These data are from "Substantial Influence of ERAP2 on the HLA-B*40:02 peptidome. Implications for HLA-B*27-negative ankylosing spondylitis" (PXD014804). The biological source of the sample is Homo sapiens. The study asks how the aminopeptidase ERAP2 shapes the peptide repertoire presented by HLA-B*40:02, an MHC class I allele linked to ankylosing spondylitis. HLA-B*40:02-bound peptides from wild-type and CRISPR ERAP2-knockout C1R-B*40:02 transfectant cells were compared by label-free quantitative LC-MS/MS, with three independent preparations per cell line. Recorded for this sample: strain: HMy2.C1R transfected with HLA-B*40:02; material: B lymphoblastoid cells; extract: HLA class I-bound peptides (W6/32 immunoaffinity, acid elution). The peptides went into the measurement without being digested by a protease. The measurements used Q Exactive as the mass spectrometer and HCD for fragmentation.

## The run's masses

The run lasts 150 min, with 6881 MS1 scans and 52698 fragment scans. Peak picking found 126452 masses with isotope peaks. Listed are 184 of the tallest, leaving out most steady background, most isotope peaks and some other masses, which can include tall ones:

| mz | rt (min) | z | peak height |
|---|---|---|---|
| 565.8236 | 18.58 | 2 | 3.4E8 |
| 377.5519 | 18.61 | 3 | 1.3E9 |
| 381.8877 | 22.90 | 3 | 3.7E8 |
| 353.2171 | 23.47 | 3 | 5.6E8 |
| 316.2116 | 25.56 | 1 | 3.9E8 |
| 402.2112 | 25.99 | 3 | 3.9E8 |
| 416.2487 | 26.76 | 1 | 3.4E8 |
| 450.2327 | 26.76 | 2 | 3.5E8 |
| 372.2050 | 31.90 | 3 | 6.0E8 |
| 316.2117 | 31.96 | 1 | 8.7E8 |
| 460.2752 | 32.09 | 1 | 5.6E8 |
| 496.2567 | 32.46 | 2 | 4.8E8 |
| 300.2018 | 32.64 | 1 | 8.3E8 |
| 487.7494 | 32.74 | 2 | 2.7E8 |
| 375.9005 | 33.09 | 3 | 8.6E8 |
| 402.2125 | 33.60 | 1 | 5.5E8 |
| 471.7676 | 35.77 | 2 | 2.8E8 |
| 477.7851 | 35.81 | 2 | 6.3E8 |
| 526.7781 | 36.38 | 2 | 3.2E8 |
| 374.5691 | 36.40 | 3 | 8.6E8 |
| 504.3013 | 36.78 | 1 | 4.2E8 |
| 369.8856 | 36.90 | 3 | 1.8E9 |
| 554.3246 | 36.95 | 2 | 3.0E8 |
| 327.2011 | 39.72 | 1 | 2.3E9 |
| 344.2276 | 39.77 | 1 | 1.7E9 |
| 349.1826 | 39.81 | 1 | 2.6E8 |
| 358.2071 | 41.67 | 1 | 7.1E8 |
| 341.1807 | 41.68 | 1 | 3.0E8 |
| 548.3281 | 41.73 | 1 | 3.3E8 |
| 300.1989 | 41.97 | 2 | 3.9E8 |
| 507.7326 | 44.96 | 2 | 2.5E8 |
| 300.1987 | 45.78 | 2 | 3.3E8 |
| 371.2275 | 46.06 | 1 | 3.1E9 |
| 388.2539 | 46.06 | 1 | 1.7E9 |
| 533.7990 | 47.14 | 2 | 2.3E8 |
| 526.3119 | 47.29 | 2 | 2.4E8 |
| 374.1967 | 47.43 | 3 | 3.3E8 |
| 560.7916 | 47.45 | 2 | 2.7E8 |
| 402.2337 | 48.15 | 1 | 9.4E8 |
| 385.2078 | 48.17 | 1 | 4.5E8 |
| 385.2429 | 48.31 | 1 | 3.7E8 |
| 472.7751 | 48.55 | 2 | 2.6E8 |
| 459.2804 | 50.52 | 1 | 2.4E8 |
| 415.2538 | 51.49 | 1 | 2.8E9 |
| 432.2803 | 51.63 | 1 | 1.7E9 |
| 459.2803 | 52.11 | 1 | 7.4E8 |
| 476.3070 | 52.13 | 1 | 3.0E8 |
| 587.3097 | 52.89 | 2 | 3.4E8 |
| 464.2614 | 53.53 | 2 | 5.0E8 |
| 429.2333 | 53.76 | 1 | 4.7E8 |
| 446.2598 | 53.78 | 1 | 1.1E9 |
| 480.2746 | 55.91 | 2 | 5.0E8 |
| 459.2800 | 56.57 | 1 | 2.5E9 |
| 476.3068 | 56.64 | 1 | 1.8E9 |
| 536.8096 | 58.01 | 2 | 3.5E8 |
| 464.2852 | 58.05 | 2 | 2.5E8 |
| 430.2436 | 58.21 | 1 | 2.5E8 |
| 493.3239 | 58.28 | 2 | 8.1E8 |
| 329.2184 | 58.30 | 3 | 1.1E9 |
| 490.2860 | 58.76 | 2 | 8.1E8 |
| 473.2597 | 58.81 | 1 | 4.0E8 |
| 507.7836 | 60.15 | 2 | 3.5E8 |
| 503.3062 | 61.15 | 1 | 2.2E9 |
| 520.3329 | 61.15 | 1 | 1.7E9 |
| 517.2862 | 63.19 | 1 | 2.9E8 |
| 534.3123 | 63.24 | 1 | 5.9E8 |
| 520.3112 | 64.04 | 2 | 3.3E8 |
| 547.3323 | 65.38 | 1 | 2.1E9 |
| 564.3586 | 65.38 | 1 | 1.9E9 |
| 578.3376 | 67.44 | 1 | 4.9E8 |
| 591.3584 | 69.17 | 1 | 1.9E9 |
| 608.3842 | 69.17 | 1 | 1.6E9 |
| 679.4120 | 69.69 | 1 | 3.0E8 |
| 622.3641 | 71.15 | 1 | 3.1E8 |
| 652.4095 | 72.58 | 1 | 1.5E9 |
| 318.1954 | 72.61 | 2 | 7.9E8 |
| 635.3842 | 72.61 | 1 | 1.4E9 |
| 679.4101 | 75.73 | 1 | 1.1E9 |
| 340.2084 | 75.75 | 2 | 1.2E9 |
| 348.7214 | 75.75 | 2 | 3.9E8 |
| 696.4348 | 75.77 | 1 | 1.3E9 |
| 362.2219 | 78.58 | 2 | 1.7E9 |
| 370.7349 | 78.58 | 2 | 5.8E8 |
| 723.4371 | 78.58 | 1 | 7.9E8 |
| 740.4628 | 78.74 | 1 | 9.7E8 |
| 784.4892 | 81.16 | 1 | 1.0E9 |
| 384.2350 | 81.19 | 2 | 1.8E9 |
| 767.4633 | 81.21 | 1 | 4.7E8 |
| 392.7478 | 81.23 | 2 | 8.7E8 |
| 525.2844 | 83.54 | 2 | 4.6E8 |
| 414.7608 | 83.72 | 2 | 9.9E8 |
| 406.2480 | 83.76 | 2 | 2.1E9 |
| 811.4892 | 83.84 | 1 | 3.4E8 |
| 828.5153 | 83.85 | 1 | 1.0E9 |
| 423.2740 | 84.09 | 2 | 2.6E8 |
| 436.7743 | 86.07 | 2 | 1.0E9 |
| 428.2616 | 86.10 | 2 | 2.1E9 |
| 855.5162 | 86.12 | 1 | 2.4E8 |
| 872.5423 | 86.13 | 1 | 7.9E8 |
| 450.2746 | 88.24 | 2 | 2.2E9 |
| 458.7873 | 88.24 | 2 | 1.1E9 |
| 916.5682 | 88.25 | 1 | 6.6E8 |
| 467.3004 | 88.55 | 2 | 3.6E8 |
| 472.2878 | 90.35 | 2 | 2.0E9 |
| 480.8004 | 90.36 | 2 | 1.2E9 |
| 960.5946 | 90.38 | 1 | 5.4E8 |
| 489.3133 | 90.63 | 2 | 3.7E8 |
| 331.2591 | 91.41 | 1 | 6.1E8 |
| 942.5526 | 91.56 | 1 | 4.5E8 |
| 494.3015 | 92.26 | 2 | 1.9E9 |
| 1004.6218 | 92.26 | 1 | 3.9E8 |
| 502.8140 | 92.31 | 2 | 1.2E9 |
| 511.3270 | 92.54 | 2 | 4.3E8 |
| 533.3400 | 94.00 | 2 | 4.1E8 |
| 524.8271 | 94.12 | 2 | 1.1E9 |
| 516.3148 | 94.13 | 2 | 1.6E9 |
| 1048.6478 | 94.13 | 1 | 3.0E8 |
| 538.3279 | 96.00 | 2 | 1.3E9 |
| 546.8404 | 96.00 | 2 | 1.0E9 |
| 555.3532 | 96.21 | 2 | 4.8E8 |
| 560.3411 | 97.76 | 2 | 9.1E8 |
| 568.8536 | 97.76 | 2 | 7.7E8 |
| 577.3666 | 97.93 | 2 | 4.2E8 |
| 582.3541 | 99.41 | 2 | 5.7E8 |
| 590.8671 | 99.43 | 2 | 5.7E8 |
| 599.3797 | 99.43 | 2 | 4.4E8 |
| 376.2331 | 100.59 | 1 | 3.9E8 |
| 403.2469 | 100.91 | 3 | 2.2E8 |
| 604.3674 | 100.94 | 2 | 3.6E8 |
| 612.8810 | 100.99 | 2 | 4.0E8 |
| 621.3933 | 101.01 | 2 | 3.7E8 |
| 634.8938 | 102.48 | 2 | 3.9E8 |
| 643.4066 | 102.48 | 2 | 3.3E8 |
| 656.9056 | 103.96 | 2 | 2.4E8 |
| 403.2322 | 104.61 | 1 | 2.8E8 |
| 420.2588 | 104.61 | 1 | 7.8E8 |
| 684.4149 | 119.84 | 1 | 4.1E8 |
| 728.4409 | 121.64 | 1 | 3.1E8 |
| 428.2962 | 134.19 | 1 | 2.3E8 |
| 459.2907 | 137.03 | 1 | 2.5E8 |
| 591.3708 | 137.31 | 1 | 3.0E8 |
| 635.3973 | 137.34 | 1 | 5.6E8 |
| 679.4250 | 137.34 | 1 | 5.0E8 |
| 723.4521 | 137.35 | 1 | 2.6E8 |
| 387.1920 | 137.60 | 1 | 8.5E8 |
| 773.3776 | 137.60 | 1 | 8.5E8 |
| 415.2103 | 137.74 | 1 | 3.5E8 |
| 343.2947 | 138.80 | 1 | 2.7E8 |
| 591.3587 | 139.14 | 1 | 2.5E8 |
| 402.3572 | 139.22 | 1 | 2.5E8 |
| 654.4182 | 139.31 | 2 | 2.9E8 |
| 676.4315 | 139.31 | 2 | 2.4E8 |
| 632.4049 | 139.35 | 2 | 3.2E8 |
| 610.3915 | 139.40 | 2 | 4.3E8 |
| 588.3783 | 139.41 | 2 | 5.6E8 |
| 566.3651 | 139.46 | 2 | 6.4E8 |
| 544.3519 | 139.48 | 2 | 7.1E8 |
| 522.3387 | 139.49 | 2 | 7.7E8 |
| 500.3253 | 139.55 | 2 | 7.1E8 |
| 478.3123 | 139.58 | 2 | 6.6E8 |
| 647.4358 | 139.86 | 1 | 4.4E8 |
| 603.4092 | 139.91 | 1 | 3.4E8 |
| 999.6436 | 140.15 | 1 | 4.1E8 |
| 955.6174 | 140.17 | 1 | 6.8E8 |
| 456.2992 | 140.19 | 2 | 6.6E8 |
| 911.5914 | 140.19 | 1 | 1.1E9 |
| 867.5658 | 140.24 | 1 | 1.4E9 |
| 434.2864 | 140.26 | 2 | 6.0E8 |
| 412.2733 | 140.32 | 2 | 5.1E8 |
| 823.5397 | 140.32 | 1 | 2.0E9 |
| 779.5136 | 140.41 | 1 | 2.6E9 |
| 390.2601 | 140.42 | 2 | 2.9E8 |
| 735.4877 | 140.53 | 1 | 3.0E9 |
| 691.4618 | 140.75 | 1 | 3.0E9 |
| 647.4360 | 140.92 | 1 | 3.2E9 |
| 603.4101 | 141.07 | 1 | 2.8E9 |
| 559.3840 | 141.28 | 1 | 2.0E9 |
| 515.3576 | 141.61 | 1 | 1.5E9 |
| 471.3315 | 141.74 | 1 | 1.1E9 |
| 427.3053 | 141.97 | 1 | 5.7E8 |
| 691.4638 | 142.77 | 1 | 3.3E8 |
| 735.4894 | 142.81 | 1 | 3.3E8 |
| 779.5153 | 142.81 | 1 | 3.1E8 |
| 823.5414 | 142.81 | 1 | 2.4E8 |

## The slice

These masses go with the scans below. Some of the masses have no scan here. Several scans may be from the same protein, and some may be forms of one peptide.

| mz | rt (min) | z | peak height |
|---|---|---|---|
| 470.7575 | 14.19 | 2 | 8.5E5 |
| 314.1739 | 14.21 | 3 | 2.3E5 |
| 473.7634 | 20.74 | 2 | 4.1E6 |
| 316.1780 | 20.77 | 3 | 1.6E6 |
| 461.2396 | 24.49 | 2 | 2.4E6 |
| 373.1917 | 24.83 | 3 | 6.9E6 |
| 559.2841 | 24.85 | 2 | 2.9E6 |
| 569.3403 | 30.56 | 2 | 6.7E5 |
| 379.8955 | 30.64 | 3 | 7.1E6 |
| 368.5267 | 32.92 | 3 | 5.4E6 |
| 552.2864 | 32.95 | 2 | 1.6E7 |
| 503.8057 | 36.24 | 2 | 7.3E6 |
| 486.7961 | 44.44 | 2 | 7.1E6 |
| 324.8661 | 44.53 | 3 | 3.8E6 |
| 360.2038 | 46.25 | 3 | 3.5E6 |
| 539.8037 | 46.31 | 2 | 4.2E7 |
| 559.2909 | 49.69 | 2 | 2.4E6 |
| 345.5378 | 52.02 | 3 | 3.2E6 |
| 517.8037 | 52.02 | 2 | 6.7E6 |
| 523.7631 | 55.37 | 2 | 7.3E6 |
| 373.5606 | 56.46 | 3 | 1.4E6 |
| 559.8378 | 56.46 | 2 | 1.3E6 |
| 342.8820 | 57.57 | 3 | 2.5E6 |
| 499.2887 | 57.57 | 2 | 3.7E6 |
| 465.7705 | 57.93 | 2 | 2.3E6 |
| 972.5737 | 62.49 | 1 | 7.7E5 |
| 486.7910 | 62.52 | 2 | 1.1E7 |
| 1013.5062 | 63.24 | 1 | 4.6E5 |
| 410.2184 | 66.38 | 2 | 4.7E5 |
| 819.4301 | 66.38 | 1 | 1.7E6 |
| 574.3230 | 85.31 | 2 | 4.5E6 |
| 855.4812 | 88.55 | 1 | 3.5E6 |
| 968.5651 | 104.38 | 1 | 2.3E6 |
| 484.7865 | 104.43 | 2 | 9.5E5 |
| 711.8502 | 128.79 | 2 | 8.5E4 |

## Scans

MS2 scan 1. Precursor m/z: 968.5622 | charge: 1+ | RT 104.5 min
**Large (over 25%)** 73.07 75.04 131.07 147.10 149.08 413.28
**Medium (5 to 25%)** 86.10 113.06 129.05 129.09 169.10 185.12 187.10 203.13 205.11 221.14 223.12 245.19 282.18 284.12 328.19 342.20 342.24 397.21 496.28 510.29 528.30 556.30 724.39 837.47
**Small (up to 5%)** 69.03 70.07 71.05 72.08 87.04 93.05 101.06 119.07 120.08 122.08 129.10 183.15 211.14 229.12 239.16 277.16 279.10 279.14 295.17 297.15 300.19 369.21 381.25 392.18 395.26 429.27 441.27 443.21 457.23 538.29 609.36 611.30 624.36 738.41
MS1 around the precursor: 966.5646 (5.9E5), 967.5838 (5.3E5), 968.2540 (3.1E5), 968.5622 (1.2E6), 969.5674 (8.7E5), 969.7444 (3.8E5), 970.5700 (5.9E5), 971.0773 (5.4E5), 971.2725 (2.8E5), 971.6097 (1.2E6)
Top hit: VDILDPALL
Reliability: 90%
Protein: 26S proteasome regulatory subunit 6A (PSMC3, P17980)
Interpreted peaks: {"70.07": "P immonium", "72.08": "V immonium", "86.10": "L/I immonium", "245.19": "y2", "282.18": "internal PAL", "284.12": "internal DPA", "300.19": "a3", "328.19": "b3", "342.20": "internal DIL", "395.26": "y4-H2O", "397.21": "internal LDPA", "413.28": "y4", "441.27": "b4", "457.23": "internal DILD", "510.29": "y5-H2O", "528.30": "y5", "538.29": "b5-H2O", "556.30": "b5", "724.39": "b7", "837.47": "b8"}

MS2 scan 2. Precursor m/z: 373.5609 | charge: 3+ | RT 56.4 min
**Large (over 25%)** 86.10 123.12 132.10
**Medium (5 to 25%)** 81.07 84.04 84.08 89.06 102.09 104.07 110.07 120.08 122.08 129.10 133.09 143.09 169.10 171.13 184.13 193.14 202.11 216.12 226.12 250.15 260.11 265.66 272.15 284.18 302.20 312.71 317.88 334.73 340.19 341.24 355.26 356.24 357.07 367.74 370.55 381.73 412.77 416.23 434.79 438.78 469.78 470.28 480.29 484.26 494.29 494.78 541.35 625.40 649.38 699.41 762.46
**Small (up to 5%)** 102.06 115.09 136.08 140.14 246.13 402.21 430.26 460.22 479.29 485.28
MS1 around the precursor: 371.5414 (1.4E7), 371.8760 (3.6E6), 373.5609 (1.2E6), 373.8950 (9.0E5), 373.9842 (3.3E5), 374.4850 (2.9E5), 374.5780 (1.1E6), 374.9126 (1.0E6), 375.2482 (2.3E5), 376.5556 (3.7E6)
Top hit: LERLIHPQL
Reliability: 99%
Protein: BLOC-3 complex member HPS1 (HPS1, Q92902)
Interpreted peaks: {"84.04": "E-H2O immonium", "86.10": "L/I immonium", "102.06": "E immonium", "110.07": "H immonium", "132.10": "y1", "340.19": "y3-NH3", "381.73": "b6(2+)", "430.26": "b7(2+)", "438.78": "y7(2+)", "485.28": "b8-H2O(2+)", "494.29": "b8(2+)", "494.78": "y8-NH3(2+)", "625.40": "b5", "762.46": "b6"}

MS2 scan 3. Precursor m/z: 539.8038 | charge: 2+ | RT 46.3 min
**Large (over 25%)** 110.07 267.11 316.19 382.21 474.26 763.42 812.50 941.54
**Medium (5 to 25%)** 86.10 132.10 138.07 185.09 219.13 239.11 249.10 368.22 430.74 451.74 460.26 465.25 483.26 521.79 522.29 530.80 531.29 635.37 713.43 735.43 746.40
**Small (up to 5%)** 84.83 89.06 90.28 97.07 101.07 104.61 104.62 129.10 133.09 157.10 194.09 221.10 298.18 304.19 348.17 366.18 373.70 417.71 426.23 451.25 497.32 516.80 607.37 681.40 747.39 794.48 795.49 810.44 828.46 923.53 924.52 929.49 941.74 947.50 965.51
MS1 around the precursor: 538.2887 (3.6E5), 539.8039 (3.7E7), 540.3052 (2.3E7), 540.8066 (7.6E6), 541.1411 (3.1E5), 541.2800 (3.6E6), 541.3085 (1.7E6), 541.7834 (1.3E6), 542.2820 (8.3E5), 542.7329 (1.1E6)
Top hit: HEVRIQPSL
Reliability: 99%
Protein: F-box only protein 38 (FBXO38, Q6PIJ6)
Interpreted peaks: {"86.10": "L/I immonium", "101.07": "Q immonium", "110.07": "H immonium", "132.10": "y1", "157.10": "internal PS-CO", "185.09": "internal PS", "219.13": "y2", "239.11": "a2", "249.10": "b2-H2O", "267.11": "b2", "298.18": "y3-H2O", "316.19": "y3", "348.17": "b3-H2O", "366.18": "b3", "373.70": "b6-NH3(2+)", "382.21": "b6(2+)", "426.23": "y4-H2O", "430.74": "b7(2+)", "465.25": "b8-H2O(2+)", "474.26": "b8(2+)", "497.32": "internal VRIQ", "530.80": "p-H2O(2+)", "531.29": "p-NH3(2+)", "607.37": "a5", "635.37": "b5", "713.43": "y6", "735.43": "a6", "746.40": "b6-NH3", "763.42": "b6", "794.48": "y7-H2O", "812.50": "y7", "923.53": "y8-H2O", "924.52": "y8-NH3", "929.49": "b8-H2O", "941.54": "y8", "947.50": "b8"}

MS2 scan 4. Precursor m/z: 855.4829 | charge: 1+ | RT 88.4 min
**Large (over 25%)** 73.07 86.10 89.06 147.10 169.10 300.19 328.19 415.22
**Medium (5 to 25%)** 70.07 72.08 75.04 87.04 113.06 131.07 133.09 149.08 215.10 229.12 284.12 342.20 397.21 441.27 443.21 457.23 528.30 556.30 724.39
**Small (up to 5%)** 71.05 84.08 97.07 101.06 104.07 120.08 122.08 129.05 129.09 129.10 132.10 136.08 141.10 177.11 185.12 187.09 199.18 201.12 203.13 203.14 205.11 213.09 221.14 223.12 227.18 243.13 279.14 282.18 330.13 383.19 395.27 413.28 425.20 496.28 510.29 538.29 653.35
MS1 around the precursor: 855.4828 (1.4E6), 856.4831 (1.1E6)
Compared with scan 1, this peptide measures about 113.08 Da lighter. Recurring here: that scan's b3, b4, b5 and b7. Moved by the same mass: scan 1's y2 to 132.10 (y1 here), y4 to 300.19 (y3 here), y5 to 415.22 (y4 here).
Top hit: VDILDPAL
Reliability: 99%
Protein: 26S proteasome regulatory subunit 6A (PSMC3, P17980)
Interpreted peaks: {"70.07": "P immonium", "72.08": "V immonium", "86.10": "L/I immonium", "132.10": "y1", "141.10": "internal PA-CO", "169.10": "internal PA", "199.18": "internal IL-CO", "201.12": "internal DI-CO", "203.14": "y2", "213.09": "internal DP", "215.10": "b2", "227.18": "internal IL", "229.12": "internal DI", "282.18": "y3-H2O", "284.12": "internal DPA", "300.19": "y3", "328.19": "b3", "342.20": "internal DIL", "397.21": "y4-H2O", "413.28": "a4", "415.22": "y4", "441.27": "b4", "457.23": "internal DILD", "510.29": "y5-H2O", "528.30": "y5", "538.29": "b5-H2O", "556.30": "b5", "653.35": "b6", "724.39": "b7"}

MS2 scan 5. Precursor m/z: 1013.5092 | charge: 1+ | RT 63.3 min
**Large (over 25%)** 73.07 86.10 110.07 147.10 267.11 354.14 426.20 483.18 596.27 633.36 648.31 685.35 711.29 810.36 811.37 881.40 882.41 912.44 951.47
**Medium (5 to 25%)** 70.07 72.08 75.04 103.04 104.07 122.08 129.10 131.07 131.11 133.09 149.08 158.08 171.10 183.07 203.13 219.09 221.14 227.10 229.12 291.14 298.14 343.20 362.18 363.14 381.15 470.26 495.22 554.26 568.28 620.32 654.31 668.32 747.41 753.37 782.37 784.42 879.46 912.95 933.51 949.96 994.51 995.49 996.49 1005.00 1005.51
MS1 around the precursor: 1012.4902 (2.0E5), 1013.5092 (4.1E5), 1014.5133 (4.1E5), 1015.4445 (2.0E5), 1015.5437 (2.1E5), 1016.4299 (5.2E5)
Top hit: HENPGLYAL
Reliability: 99%
Protein: Kinesin-like protein KIF24 (KIF24, Q5T7B8)
Interpreted peaks: {"70.07": "P immonium", "86.10": "L/I immonium", "110.07": "H immonium", "267.11": "b2", "381.15": "b3", "633.36": "y6", "648.31": "b6", "747.41": "y7", "811.37": "b7", "882.41": "b8", "995.49": "p-H2O", "996.49": "p-NH3"}

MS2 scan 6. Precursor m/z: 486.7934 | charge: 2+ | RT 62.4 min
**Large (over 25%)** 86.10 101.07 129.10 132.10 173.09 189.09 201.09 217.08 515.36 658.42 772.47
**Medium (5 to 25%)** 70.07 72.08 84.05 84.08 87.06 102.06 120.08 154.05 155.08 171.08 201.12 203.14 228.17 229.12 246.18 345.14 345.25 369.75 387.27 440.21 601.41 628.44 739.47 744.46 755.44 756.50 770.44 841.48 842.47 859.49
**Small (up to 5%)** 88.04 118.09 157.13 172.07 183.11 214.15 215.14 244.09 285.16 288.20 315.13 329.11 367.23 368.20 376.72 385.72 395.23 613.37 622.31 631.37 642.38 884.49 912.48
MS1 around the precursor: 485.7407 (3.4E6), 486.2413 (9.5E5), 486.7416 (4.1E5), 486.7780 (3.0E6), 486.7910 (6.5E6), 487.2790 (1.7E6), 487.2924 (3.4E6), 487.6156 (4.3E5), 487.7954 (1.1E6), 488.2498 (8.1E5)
Top hit: SEQIGIVKV
Reliability: 90%
Protein: E3 ubiquitin-protein ligase MYCBP2 (MYCBP2, O75592)
Interpreted peaks: {"72.08": "V immonium", "84.05": "E-H2O immonium", "84.08": "K-NH3 immonium", "86.10": "L/I immonium", "101.07": "Q immonium", "102.06": "E immonium", "118.09": "y1", "189.09": "a2", "217.08": "b2", "228.17": "y2-H2O", "246.18": "y2", "345.14": "b3", "345.25": "y3", "440.21": "b4-H2O", "515.36": "y5", "628.44": "y6", "739.47": "y7-NH3", "756.50": "y7"}
Further peaks fit a co-eluting peptide: AENGLTVRL/2 at m/z 486.78, with y1 132.10, b2 201.09, y2 288.20, b3 315.13, y3 387.27, y5 601.41, y6 658.42, y7 772.47

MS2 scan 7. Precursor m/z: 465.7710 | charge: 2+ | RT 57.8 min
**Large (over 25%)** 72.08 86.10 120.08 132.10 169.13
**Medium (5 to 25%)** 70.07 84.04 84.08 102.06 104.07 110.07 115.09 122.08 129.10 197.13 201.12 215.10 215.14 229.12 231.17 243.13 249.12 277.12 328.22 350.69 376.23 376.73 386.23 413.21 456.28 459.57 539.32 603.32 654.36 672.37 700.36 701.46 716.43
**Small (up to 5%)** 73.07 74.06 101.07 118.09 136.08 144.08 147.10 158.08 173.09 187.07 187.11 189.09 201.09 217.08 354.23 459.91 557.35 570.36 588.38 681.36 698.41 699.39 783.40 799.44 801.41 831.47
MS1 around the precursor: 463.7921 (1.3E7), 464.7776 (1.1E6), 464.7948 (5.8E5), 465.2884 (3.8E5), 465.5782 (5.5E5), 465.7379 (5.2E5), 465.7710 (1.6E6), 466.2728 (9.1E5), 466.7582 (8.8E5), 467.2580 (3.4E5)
Top hit: VDKLM[+15.9949]PVI
Reliability: 99%
Protein: Glutamine--fructose-6-phosphate aminotransferase [isomerizing] 1 (GFPT1, Q06210)
Interpreted peaks: {"70.07": "P immonium", "72.08": "V immonium", "84.08": "K-NH3 immonium", "86.10": "L/I immonium", "132.10": "y1", "169.13": "internal PV-CO", "187.11": "a2", "197.13": "internal PV", "215.10": "b2", "231.17": "y2", "328.22": "y3", "350.69": "b6(2+)", "456.28": "b4", "539.32": "b5-CH4SO", "603.32": "b5", "716.43": "y6", "799.44": "b7", "831.47": "y7"}

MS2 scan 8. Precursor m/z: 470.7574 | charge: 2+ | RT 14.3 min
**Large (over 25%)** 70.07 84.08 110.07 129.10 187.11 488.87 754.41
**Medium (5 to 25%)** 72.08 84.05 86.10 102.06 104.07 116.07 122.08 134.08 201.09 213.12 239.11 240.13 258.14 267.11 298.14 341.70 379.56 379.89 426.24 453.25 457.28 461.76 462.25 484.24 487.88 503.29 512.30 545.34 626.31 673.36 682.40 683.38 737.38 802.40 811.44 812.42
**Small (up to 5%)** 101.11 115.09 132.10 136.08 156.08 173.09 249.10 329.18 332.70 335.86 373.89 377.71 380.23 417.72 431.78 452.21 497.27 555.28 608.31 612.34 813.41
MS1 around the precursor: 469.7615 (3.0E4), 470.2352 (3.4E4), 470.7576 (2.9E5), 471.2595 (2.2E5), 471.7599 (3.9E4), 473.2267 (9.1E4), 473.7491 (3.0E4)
Top hit: KEAKPEAPA
Reliability: 99%
Protein: Breast carcinoma-amplified sequence 1 (BCAS1, O75363)
Interpreted peaks: {"70.07": "P immonium", "84.05": "E-H2O immonium", "84.08": "K-NH3 immonium", "101.11": "a1", "102.06": "E immonium", "187.11": "y2", "240.13": "b2-H2O", "258.14": "b2", "298.14": "internal PEA", "329.18": "b3", "377.71": "b7(2+)", "417.72": "b8-NH3(2+)", "426.24": "b8(2+)", "457.28": "b4", "461.76": "p-H2O(2+)", "462.25": "p-NH3(2+)", "484.24": "y5", "612.34": "y6", "683.38": "b6", "737.38": "b7-NH3", "754.41": "b7", "812.42": "y8"}

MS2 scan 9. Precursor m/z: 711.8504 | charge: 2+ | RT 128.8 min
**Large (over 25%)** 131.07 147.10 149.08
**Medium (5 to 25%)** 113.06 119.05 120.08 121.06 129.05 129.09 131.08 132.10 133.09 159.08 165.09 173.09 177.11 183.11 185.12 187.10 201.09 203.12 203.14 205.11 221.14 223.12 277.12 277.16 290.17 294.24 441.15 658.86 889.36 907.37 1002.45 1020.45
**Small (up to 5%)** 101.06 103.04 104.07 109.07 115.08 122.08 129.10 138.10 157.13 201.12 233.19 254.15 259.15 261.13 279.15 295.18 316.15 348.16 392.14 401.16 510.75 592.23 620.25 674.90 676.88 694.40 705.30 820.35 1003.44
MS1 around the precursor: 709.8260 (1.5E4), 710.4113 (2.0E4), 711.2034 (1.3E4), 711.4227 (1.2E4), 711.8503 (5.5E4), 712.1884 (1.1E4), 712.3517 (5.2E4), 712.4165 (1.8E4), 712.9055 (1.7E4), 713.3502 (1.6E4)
Top hit: AEFEDLDSLLSAL
Reliability: 90%
Protein: Eukaryotic translation initiation factor 4B (EIF4B, P23588)
Interpreted peaks: {"120.08": "F immonium", "132.10": "y1", "173.09": "a2", "201.09": "b2", "203.14": "y2", "290.17": "y3", "348.16": "b3", "592.23": "b5", "705.30": "b6", "889.36": "b8-H2O", "907.37": "b8", "1002.45": "b9-H2O", "1020.45": "b9"}

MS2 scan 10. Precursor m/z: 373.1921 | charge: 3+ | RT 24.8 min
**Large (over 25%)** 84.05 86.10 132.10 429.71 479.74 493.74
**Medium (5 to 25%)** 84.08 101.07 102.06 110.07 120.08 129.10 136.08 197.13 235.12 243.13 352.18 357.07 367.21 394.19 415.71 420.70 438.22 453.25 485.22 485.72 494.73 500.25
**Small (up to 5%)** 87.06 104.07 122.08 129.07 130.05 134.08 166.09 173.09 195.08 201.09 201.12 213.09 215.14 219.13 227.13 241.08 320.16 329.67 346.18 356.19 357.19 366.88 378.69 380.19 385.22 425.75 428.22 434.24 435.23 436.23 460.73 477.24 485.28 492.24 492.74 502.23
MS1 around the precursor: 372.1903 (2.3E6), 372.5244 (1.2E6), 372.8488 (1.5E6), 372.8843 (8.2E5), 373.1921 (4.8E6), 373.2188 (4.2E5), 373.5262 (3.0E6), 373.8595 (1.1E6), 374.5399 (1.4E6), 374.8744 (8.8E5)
Top hit: TERDREAQL
Reliability: 98%
Protein: Solute carrier family 12 member 6 (SLC12A6, Q9UHW9)
Interpreted peaks: {"84.05": "E-H2O immonium", "86.10": "L/I immonium", "101.07": "Q immonium", "102.06": "E immonium", "132.10": "y1", "173.09": "internal EA-CO", "201.09": "internal EA", "213.09": "b2-H2O", "243.13": "y2-NH3", "329.67": "b5(2+)", "357.19": "internal REA", "394.19": "b6(2+)", "420.70": "b7-H2O(2+)", "429.71": "b7(2+)", "435.23": "y7-H2O(2+)", "485.22": "b8-NH3(2+)", "493.74": "b8(2+)", "500.25": "y8-NH3(2+)", "502.23": "b4"}

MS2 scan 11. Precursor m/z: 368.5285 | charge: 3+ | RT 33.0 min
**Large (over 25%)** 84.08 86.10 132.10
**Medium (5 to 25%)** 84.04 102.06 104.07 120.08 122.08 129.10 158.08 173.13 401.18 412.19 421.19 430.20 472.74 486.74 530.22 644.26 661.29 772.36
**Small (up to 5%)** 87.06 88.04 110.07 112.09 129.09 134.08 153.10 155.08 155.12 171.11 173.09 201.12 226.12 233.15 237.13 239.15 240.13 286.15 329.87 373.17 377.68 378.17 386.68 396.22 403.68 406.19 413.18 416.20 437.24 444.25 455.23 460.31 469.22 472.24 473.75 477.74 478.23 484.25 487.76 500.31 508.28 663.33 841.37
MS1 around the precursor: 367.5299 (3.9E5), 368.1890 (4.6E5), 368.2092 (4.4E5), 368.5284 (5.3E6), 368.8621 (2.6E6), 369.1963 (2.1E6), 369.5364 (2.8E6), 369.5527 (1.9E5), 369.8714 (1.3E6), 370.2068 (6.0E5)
Top hit: REDENKSIL
Reliability: 99%
Protein: Transmembrane protein 106A (TMEM106A, Q96A25)
Interpreted peaks: {"84.04": "E-H2O immonium", "84.08": "K-NH3 immonium", "86.10": "L/I immonium", "87.06": "N immonium", "88.04": "D immonium", "102.06": "E immonium", "112.09": "R-NH3 immonium", "132.10": "y1", "173.13": "internal SI-CO", "201.12": "internal SI", "286.15": "b2", "377.68": "b6-H2O(2+)", "378.17": "b6-NH3(2+)", "386.68": "b6(2+)", "401.18": "b3", "421.19": "b7-H2O(2+)", "430.20": "b7(2+)", "460.31": "y4", "477.74": "b8-H2O(2+)", "478.23": "b8-NH3(2+)", "486.74": "b8(2+)", "530.22": "b4", "644.26": "b5", "772.36": "b6", "841.37": "b7-H2O"}

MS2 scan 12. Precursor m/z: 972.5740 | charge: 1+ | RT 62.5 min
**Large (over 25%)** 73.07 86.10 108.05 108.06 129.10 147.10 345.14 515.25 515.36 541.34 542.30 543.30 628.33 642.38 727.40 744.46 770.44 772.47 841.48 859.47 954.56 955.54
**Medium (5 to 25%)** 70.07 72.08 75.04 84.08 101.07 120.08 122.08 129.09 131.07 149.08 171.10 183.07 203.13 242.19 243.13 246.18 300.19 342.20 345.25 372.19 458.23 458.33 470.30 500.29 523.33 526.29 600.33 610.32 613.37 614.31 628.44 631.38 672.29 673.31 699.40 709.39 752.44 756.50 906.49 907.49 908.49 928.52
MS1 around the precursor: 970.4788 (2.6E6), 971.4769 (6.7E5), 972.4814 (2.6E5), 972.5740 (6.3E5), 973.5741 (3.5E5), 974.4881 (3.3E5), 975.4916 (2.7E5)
Same neutral mass as scan 6, in a different charge state and at about the same time. The peaks in common include scan 6's b3, y2, y3, y5, y6 and y7.
Top hit: SEQIGIVKV
Reliability: 99%
Protein: E3 ubiquitin-protein ligase MYCBP2 (MYCBP2, O75592)
Interpreted peaks: {"72.08": "V immonium", "84.08": "K-NH3 immonium", "86.10": "L/I immonium", "101.07": "Q immonium", "246.18": "y2", "345.14": "b3", "345.25": "y3", "458.23": "b4", "458.33": "y4", "515.25": "b5", "515.36": "y5", "600.33": "a6", "610.32": "b6-H2O", "628.33": "b6", "628.44": "y6", "699.40": "a7", "709.39": "b7-H2O", "727.40": "b7", "756.50": "y7", "954.56": "p-H2O", "955.54": "p-NH3"}

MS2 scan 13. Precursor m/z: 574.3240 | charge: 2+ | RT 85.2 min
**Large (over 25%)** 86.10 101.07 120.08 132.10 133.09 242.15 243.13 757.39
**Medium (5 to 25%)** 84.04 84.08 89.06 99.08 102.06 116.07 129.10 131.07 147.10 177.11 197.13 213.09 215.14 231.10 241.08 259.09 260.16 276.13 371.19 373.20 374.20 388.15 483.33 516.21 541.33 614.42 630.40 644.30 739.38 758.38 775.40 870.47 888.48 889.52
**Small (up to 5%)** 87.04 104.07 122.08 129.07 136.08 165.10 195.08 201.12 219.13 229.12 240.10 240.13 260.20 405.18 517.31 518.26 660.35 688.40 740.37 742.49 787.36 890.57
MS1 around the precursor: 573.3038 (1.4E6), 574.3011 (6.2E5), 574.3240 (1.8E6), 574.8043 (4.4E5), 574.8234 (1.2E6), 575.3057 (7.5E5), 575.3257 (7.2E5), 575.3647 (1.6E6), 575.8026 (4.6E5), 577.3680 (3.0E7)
Top hit: EEFQKLIQL
Reliability: 99%
Protein: 85/88 kDa calcium-independent phospholipase A2 (PLA2G6, O60733)
Interpreted peaks: {"84.04": "E-H2O immonium", "84.08": "K-NH3 immonium", "86.10": "L/I immonium", "101.07": "Q immonium", "102.06": "a1", "120.08": "F immonium", "132.10": "y1", "231.10": "a2", "241.08": "b2-H2O", "242.15": "y2-H2O", "243.13": "y2-NH3", "259.09": "b2", "260.16": "y2", "276.13": "internal FQ", "388.15": "b3-H2O", "405.18": "internal EFQ", "483.33": "internal QKLI", "516.21": "b4-H2O", "614.42": "y5", "644.30": "b5-H2O", "757.39": "b6-H2O", "758.38": "b6-NH3", "775.40": "b6", "870.47": "b7-H2O", "888.48": "b7"}

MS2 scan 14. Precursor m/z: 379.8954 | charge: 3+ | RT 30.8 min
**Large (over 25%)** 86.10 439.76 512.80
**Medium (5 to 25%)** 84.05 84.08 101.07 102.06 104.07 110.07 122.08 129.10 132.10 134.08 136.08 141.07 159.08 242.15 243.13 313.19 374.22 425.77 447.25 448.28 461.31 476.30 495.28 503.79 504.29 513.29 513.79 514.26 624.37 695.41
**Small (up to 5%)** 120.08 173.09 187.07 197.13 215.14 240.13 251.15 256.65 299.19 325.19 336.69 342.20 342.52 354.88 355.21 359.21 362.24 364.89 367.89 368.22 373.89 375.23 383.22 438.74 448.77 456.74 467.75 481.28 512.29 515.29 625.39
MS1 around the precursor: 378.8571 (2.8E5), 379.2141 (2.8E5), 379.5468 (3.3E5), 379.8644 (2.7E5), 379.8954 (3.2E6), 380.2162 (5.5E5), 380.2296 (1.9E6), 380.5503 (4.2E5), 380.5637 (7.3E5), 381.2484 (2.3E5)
Top hit: LERTKLHQL
Reliability: 98%
Protein: C-Jun-amino-terminal kinase-interacting protein 4 (SPAG9, O60271)
Interpreted peaks: {"84.05": "E-H2O immonium", "84.08": "K-NH3 immonium", "86.10": "L/I immonium", "101.07": "Q immonium", "102.06": "E immonium", "110.07": "H immonium", "132.10": "y1", "215.14": "a2", "242.15": "y2-H2O", "243.13": "b2", "251.15": "internal LH", "299.19": "y7(3+)", "342.20": "y8(3+)", "374.22": "p-NH3(3+)", "439.76": "b7(2+)", "448.28": "y7(2+)", "495.28": "b8-NH3(2+)", "503.79": "b8(2+)", "504.29": "y8-NH3(2+)", "512.80": "y8(2+)", "515.29": "internal ERTK"}

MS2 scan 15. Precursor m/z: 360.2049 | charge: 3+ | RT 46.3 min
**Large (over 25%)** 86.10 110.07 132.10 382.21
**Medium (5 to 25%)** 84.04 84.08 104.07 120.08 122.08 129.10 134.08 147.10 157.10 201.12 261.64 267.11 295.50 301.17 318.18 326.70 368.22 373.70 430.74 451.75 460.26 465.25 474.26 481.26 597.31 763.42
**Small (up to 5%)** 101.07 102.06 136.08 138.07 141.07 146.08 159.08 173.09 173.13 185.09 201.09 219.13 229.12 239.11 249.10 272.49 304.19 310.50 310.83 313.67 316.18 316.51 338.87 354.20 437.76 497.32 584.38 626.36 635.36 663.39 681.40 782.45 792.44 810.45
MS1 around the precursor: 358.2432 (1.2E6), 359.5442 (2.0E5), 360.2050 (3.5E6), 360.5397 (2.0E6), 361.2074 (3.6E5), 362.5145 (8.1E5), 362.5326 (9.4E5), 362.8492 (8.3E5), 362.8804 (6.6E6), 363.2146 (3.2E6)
The same neutral mass as scan 3, at another charge and at about the same time. Shared peaks include scan 3's b5, b6, b6(2+), b7(2+), b8(2+), y1, y2 and y3.
Top hit: HEVRIQPSL
Reliability: 99%
Protein: F-box only protein 38 (FBXO38, Q6PIJ6)
Interpreted peaks: {"84.04": "E-H2O immonium", "86.10": "L/I immonium", "101.07": "Q immonium", "102.06": "E immonium", "110.07": "H immonium", "132.10": "y1", "157.10": "internal PS-CO", "185.09": "internal PS", "201.12": "y2-H2O", "219.13": "y2", "229.12": "internal EV", "249.10": "b2-H2O", "261.64": "b4(2+)", "267.11": "b2", "316.18": "y3", "318.18": "b5(2+)", "354.20": "p-H2O(3+)", "373.70": "b6-NH3(2+)", "382.21": "b6(2+)", "430.74": "b7(2+)", "465.25": "b8-H2O(2+)", "474.26": "b8(2+)", "497.32": "internal VRIQ", "635.36": "b5", "763.42": "b6"}

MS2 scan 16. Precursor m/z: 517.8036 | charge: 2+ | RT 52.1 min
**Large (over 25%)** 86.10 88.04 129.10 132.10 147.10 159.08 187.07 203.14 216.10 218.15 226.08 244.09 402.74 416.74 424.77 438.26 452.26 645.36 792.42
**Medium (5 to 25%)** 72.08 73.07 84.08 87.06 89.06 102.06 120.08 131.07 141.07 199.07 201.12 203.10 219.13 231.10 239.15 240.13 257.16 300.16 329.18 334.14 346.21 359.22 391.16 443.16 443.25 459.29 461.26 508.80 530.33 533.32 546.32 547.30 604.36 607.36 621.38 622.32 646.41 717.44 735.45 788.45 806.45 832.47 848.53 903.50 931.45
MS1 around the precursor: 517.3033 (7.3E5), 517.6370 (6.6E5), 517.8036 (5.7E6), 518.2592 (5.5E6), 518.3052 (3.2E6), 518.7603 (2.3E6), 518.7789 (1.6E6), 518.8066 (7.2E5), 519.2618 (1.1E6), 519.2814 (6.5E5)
Top hit: GELKHGPLAL
Reliability: 99%
Protein: Glutamine--fructose-6-phosphate aminotransferase [isomerizing] 1 (GFPT1, Q06210) (or a close relative)
Interpreted peaks: {"84.08": "K-NH3 immonium", "86.10": "L/I immonium", "102.06": "E immonium", "132.10": "y1", "159.08": "a2", "187.07": "b2", "203.14": "y2", "300.16": "b3", "416.74": "b8(2+)", "424.77": "y8(2+)", "443.25": "b9-H2O(2+)", "452.26": "b9(2+)", "508.80": "p-H2O(2+)", "547.30": "b5-H2O", "607.36": "y6", "735.45": "y7", "832.47": "b8", "848.53": "y8", "903.50": "b9"}
Further peaks fit a co-eluting peptide: NEFDAIQKA/2 at m/z 518.26, with y2 218.15, b2 244.09, y3 346.21, b3 391.16, y4 459.29, y5 530.33, y6 645.36, y7 792.42

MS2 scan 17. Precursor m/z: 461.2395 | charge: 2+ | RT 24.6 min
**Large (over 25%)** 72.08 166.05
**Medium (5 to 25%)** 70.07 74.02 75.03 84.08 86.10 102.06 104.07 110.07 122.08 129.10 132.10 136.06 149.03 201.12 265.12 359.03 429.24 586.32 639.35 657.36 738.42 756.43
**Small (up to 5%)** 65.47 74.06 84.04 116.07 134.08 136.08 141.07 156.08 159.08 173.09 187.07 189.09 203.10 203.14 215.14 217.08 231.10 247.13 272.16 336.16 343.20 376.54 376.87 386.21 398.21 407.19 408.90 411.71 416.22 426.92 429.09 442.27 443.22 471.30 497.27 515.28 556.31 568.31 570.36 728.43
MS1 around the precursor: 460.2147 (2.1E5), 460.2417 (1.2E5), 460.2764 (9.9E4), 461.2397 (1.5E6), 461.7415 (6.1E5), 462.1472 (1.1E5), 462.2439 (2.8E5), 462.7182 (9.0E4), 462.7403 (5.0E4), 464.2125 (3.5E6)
Top hit: GEKTVAAVM[+15.9949]
Reliability: 99%
Protein: ER membrane protein complex subunit 1 (EMC1, Q8N766)
Interpreted peaks: {"72.08": "V immonium", "74.06": "T immonium", "84.04": "E-H2O immonium", "84.08": "K-NH3 immonium", "102.06": "E immonium", "159.08": "a2", "166.05": "y1", "187.07": "b2", "201.12": "y2-CH4SO", "265.12": "y2", "272.16": "y3-CH4SO", "336.16": "y3", "343.20": "y4-CH4SO", "398.21": "b4-H2O", "407.19": "y4", "416.22": "b4", "429.24": "p-CH4SO(2+)", "442.27": "y5-CH4SO", "497.27": "b5-H2O", "515.28": "b5", "568.31": "b6-H2O", "586.32": "b6", "639.35": "b7-H2O", "657.36": "b7", "728.43": "a8", "738.42": "b8-H2O", "756.43": "b8"}

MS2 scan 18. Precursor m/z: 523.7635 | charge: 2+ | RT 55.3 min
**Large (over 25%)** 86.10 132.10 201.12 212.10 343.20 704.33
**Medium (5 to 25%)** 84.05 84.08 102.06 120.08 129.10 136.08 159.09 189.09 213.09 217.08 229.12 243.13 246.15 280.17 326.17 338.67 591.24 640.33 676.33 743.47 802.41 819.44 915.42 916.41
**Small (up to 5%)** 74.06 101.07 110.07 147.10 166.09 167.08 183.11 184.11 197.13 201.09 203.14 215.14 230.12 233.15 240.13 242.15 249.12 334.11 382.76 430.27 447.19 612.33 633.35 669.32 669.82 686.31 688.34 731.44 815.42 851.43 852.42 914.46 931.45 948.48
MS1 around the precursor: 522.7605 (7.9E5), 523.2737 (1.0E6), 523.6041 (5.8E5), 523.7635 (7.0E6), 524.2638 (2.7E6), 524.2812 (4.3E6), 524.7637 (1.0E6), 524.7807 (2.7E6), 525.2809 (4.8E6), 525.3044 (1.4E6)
Top hit: KEGM[+15.9949]EIPNL
Reliability: 99%
Protein: Vacuolar protein sorting-associated protein 41 homolog (VPS41, P49754)
Interpreted peaks: {"84.05": "E-H2O immonium", "84.08": "K-NH3 immonium", "86.10": "L/I immonium", "102.06": "E immonium", "132.10": "y1", "184.11": "internal PN-CO", "212.10": "internal PN", "215.14": "internal EI-CO", "229.12": "y2-NH3", "240.13": "b2-H2O", "243.13": "internal EI", "246.15": "y2", "326.17": "y3-NH3", "334.11": "internal EGM[+15.9949]", "343.20": "y3", "447.19": "internal GM[+15.9949]EI", "591.24": "b5", "640.33": "b6-CH4SO", "676.33": "a6", "686.31": "b6-H2O", "704.33": "b6", "851.43": "b8-CH4SO", "915.42": "b8"}

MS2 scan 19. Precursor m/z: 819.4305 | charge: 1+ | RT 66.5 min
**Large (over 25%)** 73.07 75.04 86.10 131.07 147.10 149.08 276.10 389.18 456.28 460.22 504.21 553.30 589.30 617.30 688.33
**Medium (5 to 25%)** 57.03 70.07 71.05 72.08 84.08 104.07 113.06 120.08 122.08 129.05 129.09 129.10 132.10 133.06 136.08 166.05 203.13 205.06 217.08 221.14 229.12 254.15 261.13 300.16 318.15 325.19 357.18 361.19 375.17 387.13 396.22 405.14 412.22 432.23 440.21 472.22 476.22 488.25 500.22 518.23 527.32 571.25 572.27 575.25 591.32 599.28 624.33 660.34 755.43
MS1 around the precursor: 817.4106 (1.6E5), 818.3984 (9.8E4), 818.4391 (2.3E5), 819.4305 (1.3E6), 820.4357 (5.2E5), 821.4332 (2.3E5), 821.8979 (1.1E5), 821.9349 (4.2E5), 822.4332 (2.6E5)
Top hit: VEAGM[+15.9949]IAL
Reliability: 98%
Protein: 26S proteasome regulatory subunit 6A (PSMC3, P17980)
Interpreted peaks: {"72.08": "V immonium", "86.10": "L/I immonium", "132.10": "y1", "229.12": "b2", "300.16": "b3", "357.18": "b4", "440.21": "b5-CH4SO", "456.28": "y5-CH4SO", "476.22": "a5", "504.21": "b5", "527.32": "y6-CH4SO", "553.30": "b6-CH4SO", "589.30": "a6", "591.32": "y6", "599.28": "b6-H2O", "617.30": "b6", "624.33": "b7-CH4SO", "660.34": "a7", "688.33": "b7", "755.43": "p-CH4SO"}

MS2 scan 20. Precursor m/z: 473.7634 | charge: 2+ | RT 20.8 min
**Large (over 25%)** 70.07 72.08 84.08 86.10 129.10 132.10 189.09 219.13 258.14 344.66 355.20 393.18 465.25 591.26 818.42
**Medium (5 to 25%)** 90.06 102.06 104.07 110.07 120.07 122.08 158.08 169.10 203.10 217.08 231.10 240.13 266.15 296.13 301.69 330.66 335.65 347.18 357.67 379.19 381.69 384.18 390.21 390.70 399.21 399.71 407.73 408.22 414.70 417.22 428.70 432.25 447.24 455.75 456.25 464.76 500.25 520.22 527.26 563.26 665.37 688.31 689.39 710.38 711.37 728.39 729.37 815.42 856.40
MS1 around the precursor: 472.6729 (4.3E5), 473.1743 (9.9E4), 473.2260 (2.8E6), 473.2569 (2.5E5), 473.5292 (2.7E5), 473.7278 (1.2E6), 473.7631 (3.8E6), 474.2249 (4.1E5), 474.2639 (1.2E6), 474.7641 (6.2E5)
Top hit: KEKSGPTSL
Reliability: 99%
Protein: Breast carcinoma-amplified sequence 1 (BCAS1, O75363)
Interpreted peaks: {"70.07": "P immonium", "84.08": "K-NH3 immonium", "86.10": "L/I immonium", "102.06": "E immonium", "132.10": "y1", "219.13": "y2", "240.13": "b2-H2O", "258.14": "b2", "399.21": "b8-H2O(2+)", "399.71": "b8-NH3(2+)", "408.22": "b8(2+)", "456.25": "b4-NH3", "464.76": "p-H2O(2+)", "465.25": "p-NH3(2+)", "710.38": "b7-H2O", "711.37": "b7-NH3", "728.39": "b7", "815.42": "b8", "818.42": "y8"}
Further peaks fit a co-eluting peptide: SEM[+15.9949]RAPPAA/2 at m/z 473.23, with y1 90.06, b2 217.08, y4 355.20, b4 520.22, b5 591.26, b6 688.31, y7 729.37, b8 856.40

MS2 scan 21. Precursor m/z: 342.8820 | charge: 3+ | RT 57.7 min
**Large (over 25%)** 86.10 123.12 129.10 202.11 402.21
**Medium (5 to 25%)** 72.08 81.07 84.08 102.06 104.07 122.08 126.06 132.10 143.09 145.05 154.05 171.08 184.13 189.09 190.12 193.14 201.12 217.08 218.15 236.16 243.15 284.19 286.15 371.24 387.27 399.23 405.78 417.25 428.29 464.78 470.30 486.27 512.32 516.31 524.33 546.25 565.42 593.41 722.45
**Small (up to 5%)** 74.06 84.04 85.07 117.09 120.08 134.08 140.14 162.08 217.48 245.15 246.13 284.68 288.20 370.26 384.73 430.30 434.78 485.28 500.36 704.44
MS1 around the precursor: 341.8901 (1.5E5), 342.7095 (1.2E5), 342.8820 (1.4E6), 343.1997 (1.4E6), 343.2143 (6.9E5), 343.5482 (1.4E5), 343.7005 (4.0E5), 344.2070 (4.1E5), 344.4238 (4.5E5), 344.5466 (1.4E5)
Top hit: SEIRLPLKA
Reliability: 99%
Protein: Anillin (ANLN, Q9NQW6)
Interpreted peaks: {"84.04": "E-H2O immonium", "84.08": "K-NH3 immonium", "86.10": "L/I immonium", "102.06": "E immonium", "189.09": "a2", "201.12": "y2-NH3", "217.08": "b2", "218.15": "y2", "399.23": "internal EIR", "405.78": "y7(2+)", "428.29": "y4", "470.30": "y8(2+)", "486.27": "b4", "512.32": "internal EIRL"}

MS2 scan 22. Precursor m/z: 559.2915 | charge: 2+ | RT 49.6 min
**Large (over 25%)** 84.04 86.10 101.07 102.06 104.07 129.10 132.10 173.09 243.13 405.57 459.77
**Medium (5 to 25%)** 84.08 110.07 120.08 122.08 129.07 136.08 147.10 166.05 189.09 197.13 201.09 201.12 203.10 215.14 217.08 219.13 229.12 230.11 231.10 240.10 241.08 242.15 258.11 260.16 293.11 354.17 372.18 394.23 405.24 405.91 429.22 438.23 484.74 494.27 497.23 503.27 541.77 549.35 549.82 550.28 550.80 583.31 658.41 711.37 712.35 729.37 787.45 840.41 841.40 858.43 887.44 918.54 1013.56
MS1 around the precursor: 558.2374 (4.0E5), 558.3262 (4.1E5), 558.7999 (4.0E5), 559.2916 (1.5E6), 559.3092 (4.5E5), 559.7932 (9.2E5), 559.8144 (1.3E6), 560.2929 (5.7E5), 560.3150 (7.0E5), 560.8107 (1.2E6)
Top hit: QEKTIEEQL
Reliability: 99%
Protein: PALM2-AKAP2 fusion protein (PALM2AKAP2, Q9Y2D5)
Interpreted peaks: {"84.04": "E-H2O immonium", "84.08": "K-NH3 immonium", "86.10": "L/I immonium", "101.07": "a1", "102.06": "E immonium", "132.10": "y1", "230.11": "a2", "240.10": "b2-H2O", "241.08": "b2-NH3", "242.15": "y2-H2O", "243.13": "y2-NH3", "258.11": "b2", "260.16": "y2", "372.18": "y3-NH3", "484.74": "b8-H2O(2+)", "550.28": "p-H2O(2+)", "583.31": "b5-NH3", "711.37": "b6-H2O", "712.35": "b6-NH3", "729.37": "b6", "840.41": "b7-H2O", "841.40": "b7-NH3", "858.43": "b7"}

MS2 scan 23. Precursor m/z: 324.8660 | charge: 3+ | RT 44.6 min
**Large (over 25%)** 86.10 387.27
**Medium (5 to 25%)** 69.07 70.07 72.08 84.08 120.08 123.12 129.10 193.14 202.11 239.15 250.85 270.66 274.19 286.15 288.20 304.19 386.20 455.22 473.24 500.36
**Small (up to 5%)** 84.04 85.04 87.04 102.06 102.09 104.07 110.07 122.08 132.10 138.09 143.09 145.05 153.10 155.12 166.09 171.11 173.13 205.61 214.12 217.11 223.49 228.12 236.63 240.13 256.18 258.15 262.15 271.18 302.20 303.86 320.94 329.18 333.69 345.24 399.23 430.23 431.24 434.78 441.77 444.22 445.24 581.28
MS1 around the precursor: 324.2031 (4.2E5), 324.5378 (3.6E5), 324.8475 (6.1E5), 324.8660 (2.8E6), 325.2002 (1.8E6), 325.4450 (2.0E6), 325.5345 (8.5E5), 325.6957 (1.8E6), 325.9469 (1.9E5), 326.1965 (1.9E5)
Top hit: KEAGSIVRL
Reliability: 99%
Protein: Disks large homolog 2 (DLG2, Q15700) (or a close relative)
Interpreted peaks: {"72.08": "V immonium", "84.04": "E-H2O immonium", "84.08": "K-NH3 immonium", "86.10": "L/I immonium", "102.06": "E immonium", "132.10": "y1", "228.12": "b5-H2O(2+)", "240.13": "b2-H2O", "256.18": "internal VR", "258.15": "b2", "288.20": "y2", "329.18": "b3", "386.20": "b4", "387.27": "y3", "445.24": "a5", "455.22": "b5-H2O", "473.24": "b5", "500.36": "y4"}

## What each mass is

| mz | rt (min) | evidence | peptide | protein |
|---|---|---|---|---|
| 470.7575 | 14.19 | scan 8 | KEAKPEAPA | BCAS1 |
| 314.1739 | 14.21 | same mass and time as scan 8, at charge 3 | KEAKPEAPA | BCAS1 |
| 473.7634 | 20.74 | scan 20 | KEKSGPTSL | BCAS1 |
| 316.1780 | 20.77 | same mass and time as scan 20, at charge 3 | KEKSGPTSL | BCAS1 |
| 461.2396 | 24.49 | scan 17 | GEKTVAAVM[+15.9949] | EMC1 |
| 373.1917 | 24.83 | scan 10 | TERDREAQL | SLC12A6 |
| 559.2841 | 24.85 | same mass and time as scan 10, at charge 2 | TERDREAQL | SLC12A6 |
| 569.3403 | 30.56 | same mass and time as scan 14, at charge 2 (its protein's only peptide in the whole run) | LERTKLHQL | SPAG9 (rests on one peptide) |
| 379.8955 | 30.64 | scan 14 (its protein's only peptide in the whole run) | LERTKLHQL | SPAG9 (rests on one peptide) |
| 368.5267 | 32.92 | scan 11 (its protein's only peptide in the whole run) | REDENKSIL | TMEM106A (rests on one peptide) |
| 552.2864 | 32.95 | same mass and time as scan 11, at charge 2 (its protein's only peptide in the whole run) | REDENKSIL | TMEM106A (rests on one peptide) |
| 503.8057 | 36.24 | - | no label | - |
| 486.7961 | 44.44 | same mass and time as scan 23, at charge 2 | KEAGSIVRL | DLG2 (or a close relative) |
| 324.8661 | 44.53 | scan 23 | KEAGSIVRL | DLG2 (or a close relative) |
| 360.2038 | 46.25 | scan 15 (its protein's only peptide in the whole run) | HEVRIQPSL | FBXO38 (rests on one peptide) |
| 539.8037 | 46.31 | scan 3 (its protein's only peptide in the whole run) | HEVRIQPSL | FBXO38 (rests on one peptide) |
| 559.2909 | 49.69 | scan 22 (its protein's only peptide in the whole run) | QEKTIEEQL | PALM2AKAP2 (rests on one peptide) |
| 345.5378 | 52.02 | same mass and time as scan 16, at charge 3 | GELKHGPLAL | GFPT1 (or a close relative) |
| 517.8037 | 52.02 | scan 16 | GELKHGPLAL | GFPT1 (or a close relative) |
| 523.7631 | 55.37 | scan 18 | KEGM[+15.9949]EIPNL | VPS41 |
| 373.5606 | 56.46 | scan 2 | LERLIHPQL | HPS1 |
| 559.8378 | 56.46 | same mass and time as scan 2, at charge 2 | LERLIHPQL | HPS1 |
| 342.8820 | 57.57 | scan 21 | SEIRLPLKA | ANLN |
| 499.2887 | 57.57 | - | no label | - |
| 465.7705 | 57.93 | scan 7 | VDKLM[+15.9949]PVI | GFPT1 |
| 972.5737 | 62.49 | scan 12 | SEQIGIVKV | MYCBP2 |
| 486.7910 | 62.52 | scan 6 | SEQIGIVKV | MYCBP2 |
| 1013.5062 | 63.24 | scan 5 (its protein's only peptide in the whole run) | HENPGLYAL | KIF24 (rests on one peptide) |
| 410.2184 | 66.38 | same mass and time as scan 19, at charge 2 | VEAGM[+15.9949]IAL | PSMC3 |
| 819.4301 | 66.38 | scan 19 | VEAGM[+15.9949]IAL | PSMC3 |
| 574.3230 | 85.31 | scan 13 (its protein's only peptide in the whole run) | EEFQKLIQL | PLA2G6 (rests on one peptide) |
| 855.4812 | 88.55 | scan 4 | VDILDPAL | PSMC3 |
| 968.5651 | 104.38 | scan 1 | VDILDPALL | PSMC3 |
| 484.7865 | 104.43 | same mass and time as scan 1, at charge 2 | VDILDPALL | PSMC3 |
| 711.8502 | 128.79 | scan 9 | AEFEDLDSLLSAL | EIF4B |

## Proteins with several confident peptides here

- Scans 1, 4 and 19: 3 peptides of 26S proteasome regulatory subunit 6A (PSMC3, P17980). These scans cover residues 335-343 and 401-408 of its 439 residues.
- Scans 7 and 16: 2 peptides of Glutamine--fructose-6-phosphate aminotransferase [isomerizing] 1 (GFPT1, Q06210). These scans cover residues 591-608 of its 699 residues. 1 of the peptides could also come from a close relative.
- Scans 8 and 20: 2 peptides of Breast carcinoma-amplified sequence 1 (BCAS1, O75363). These scans cover residues 82-90 and 363-371 of its 584 residues.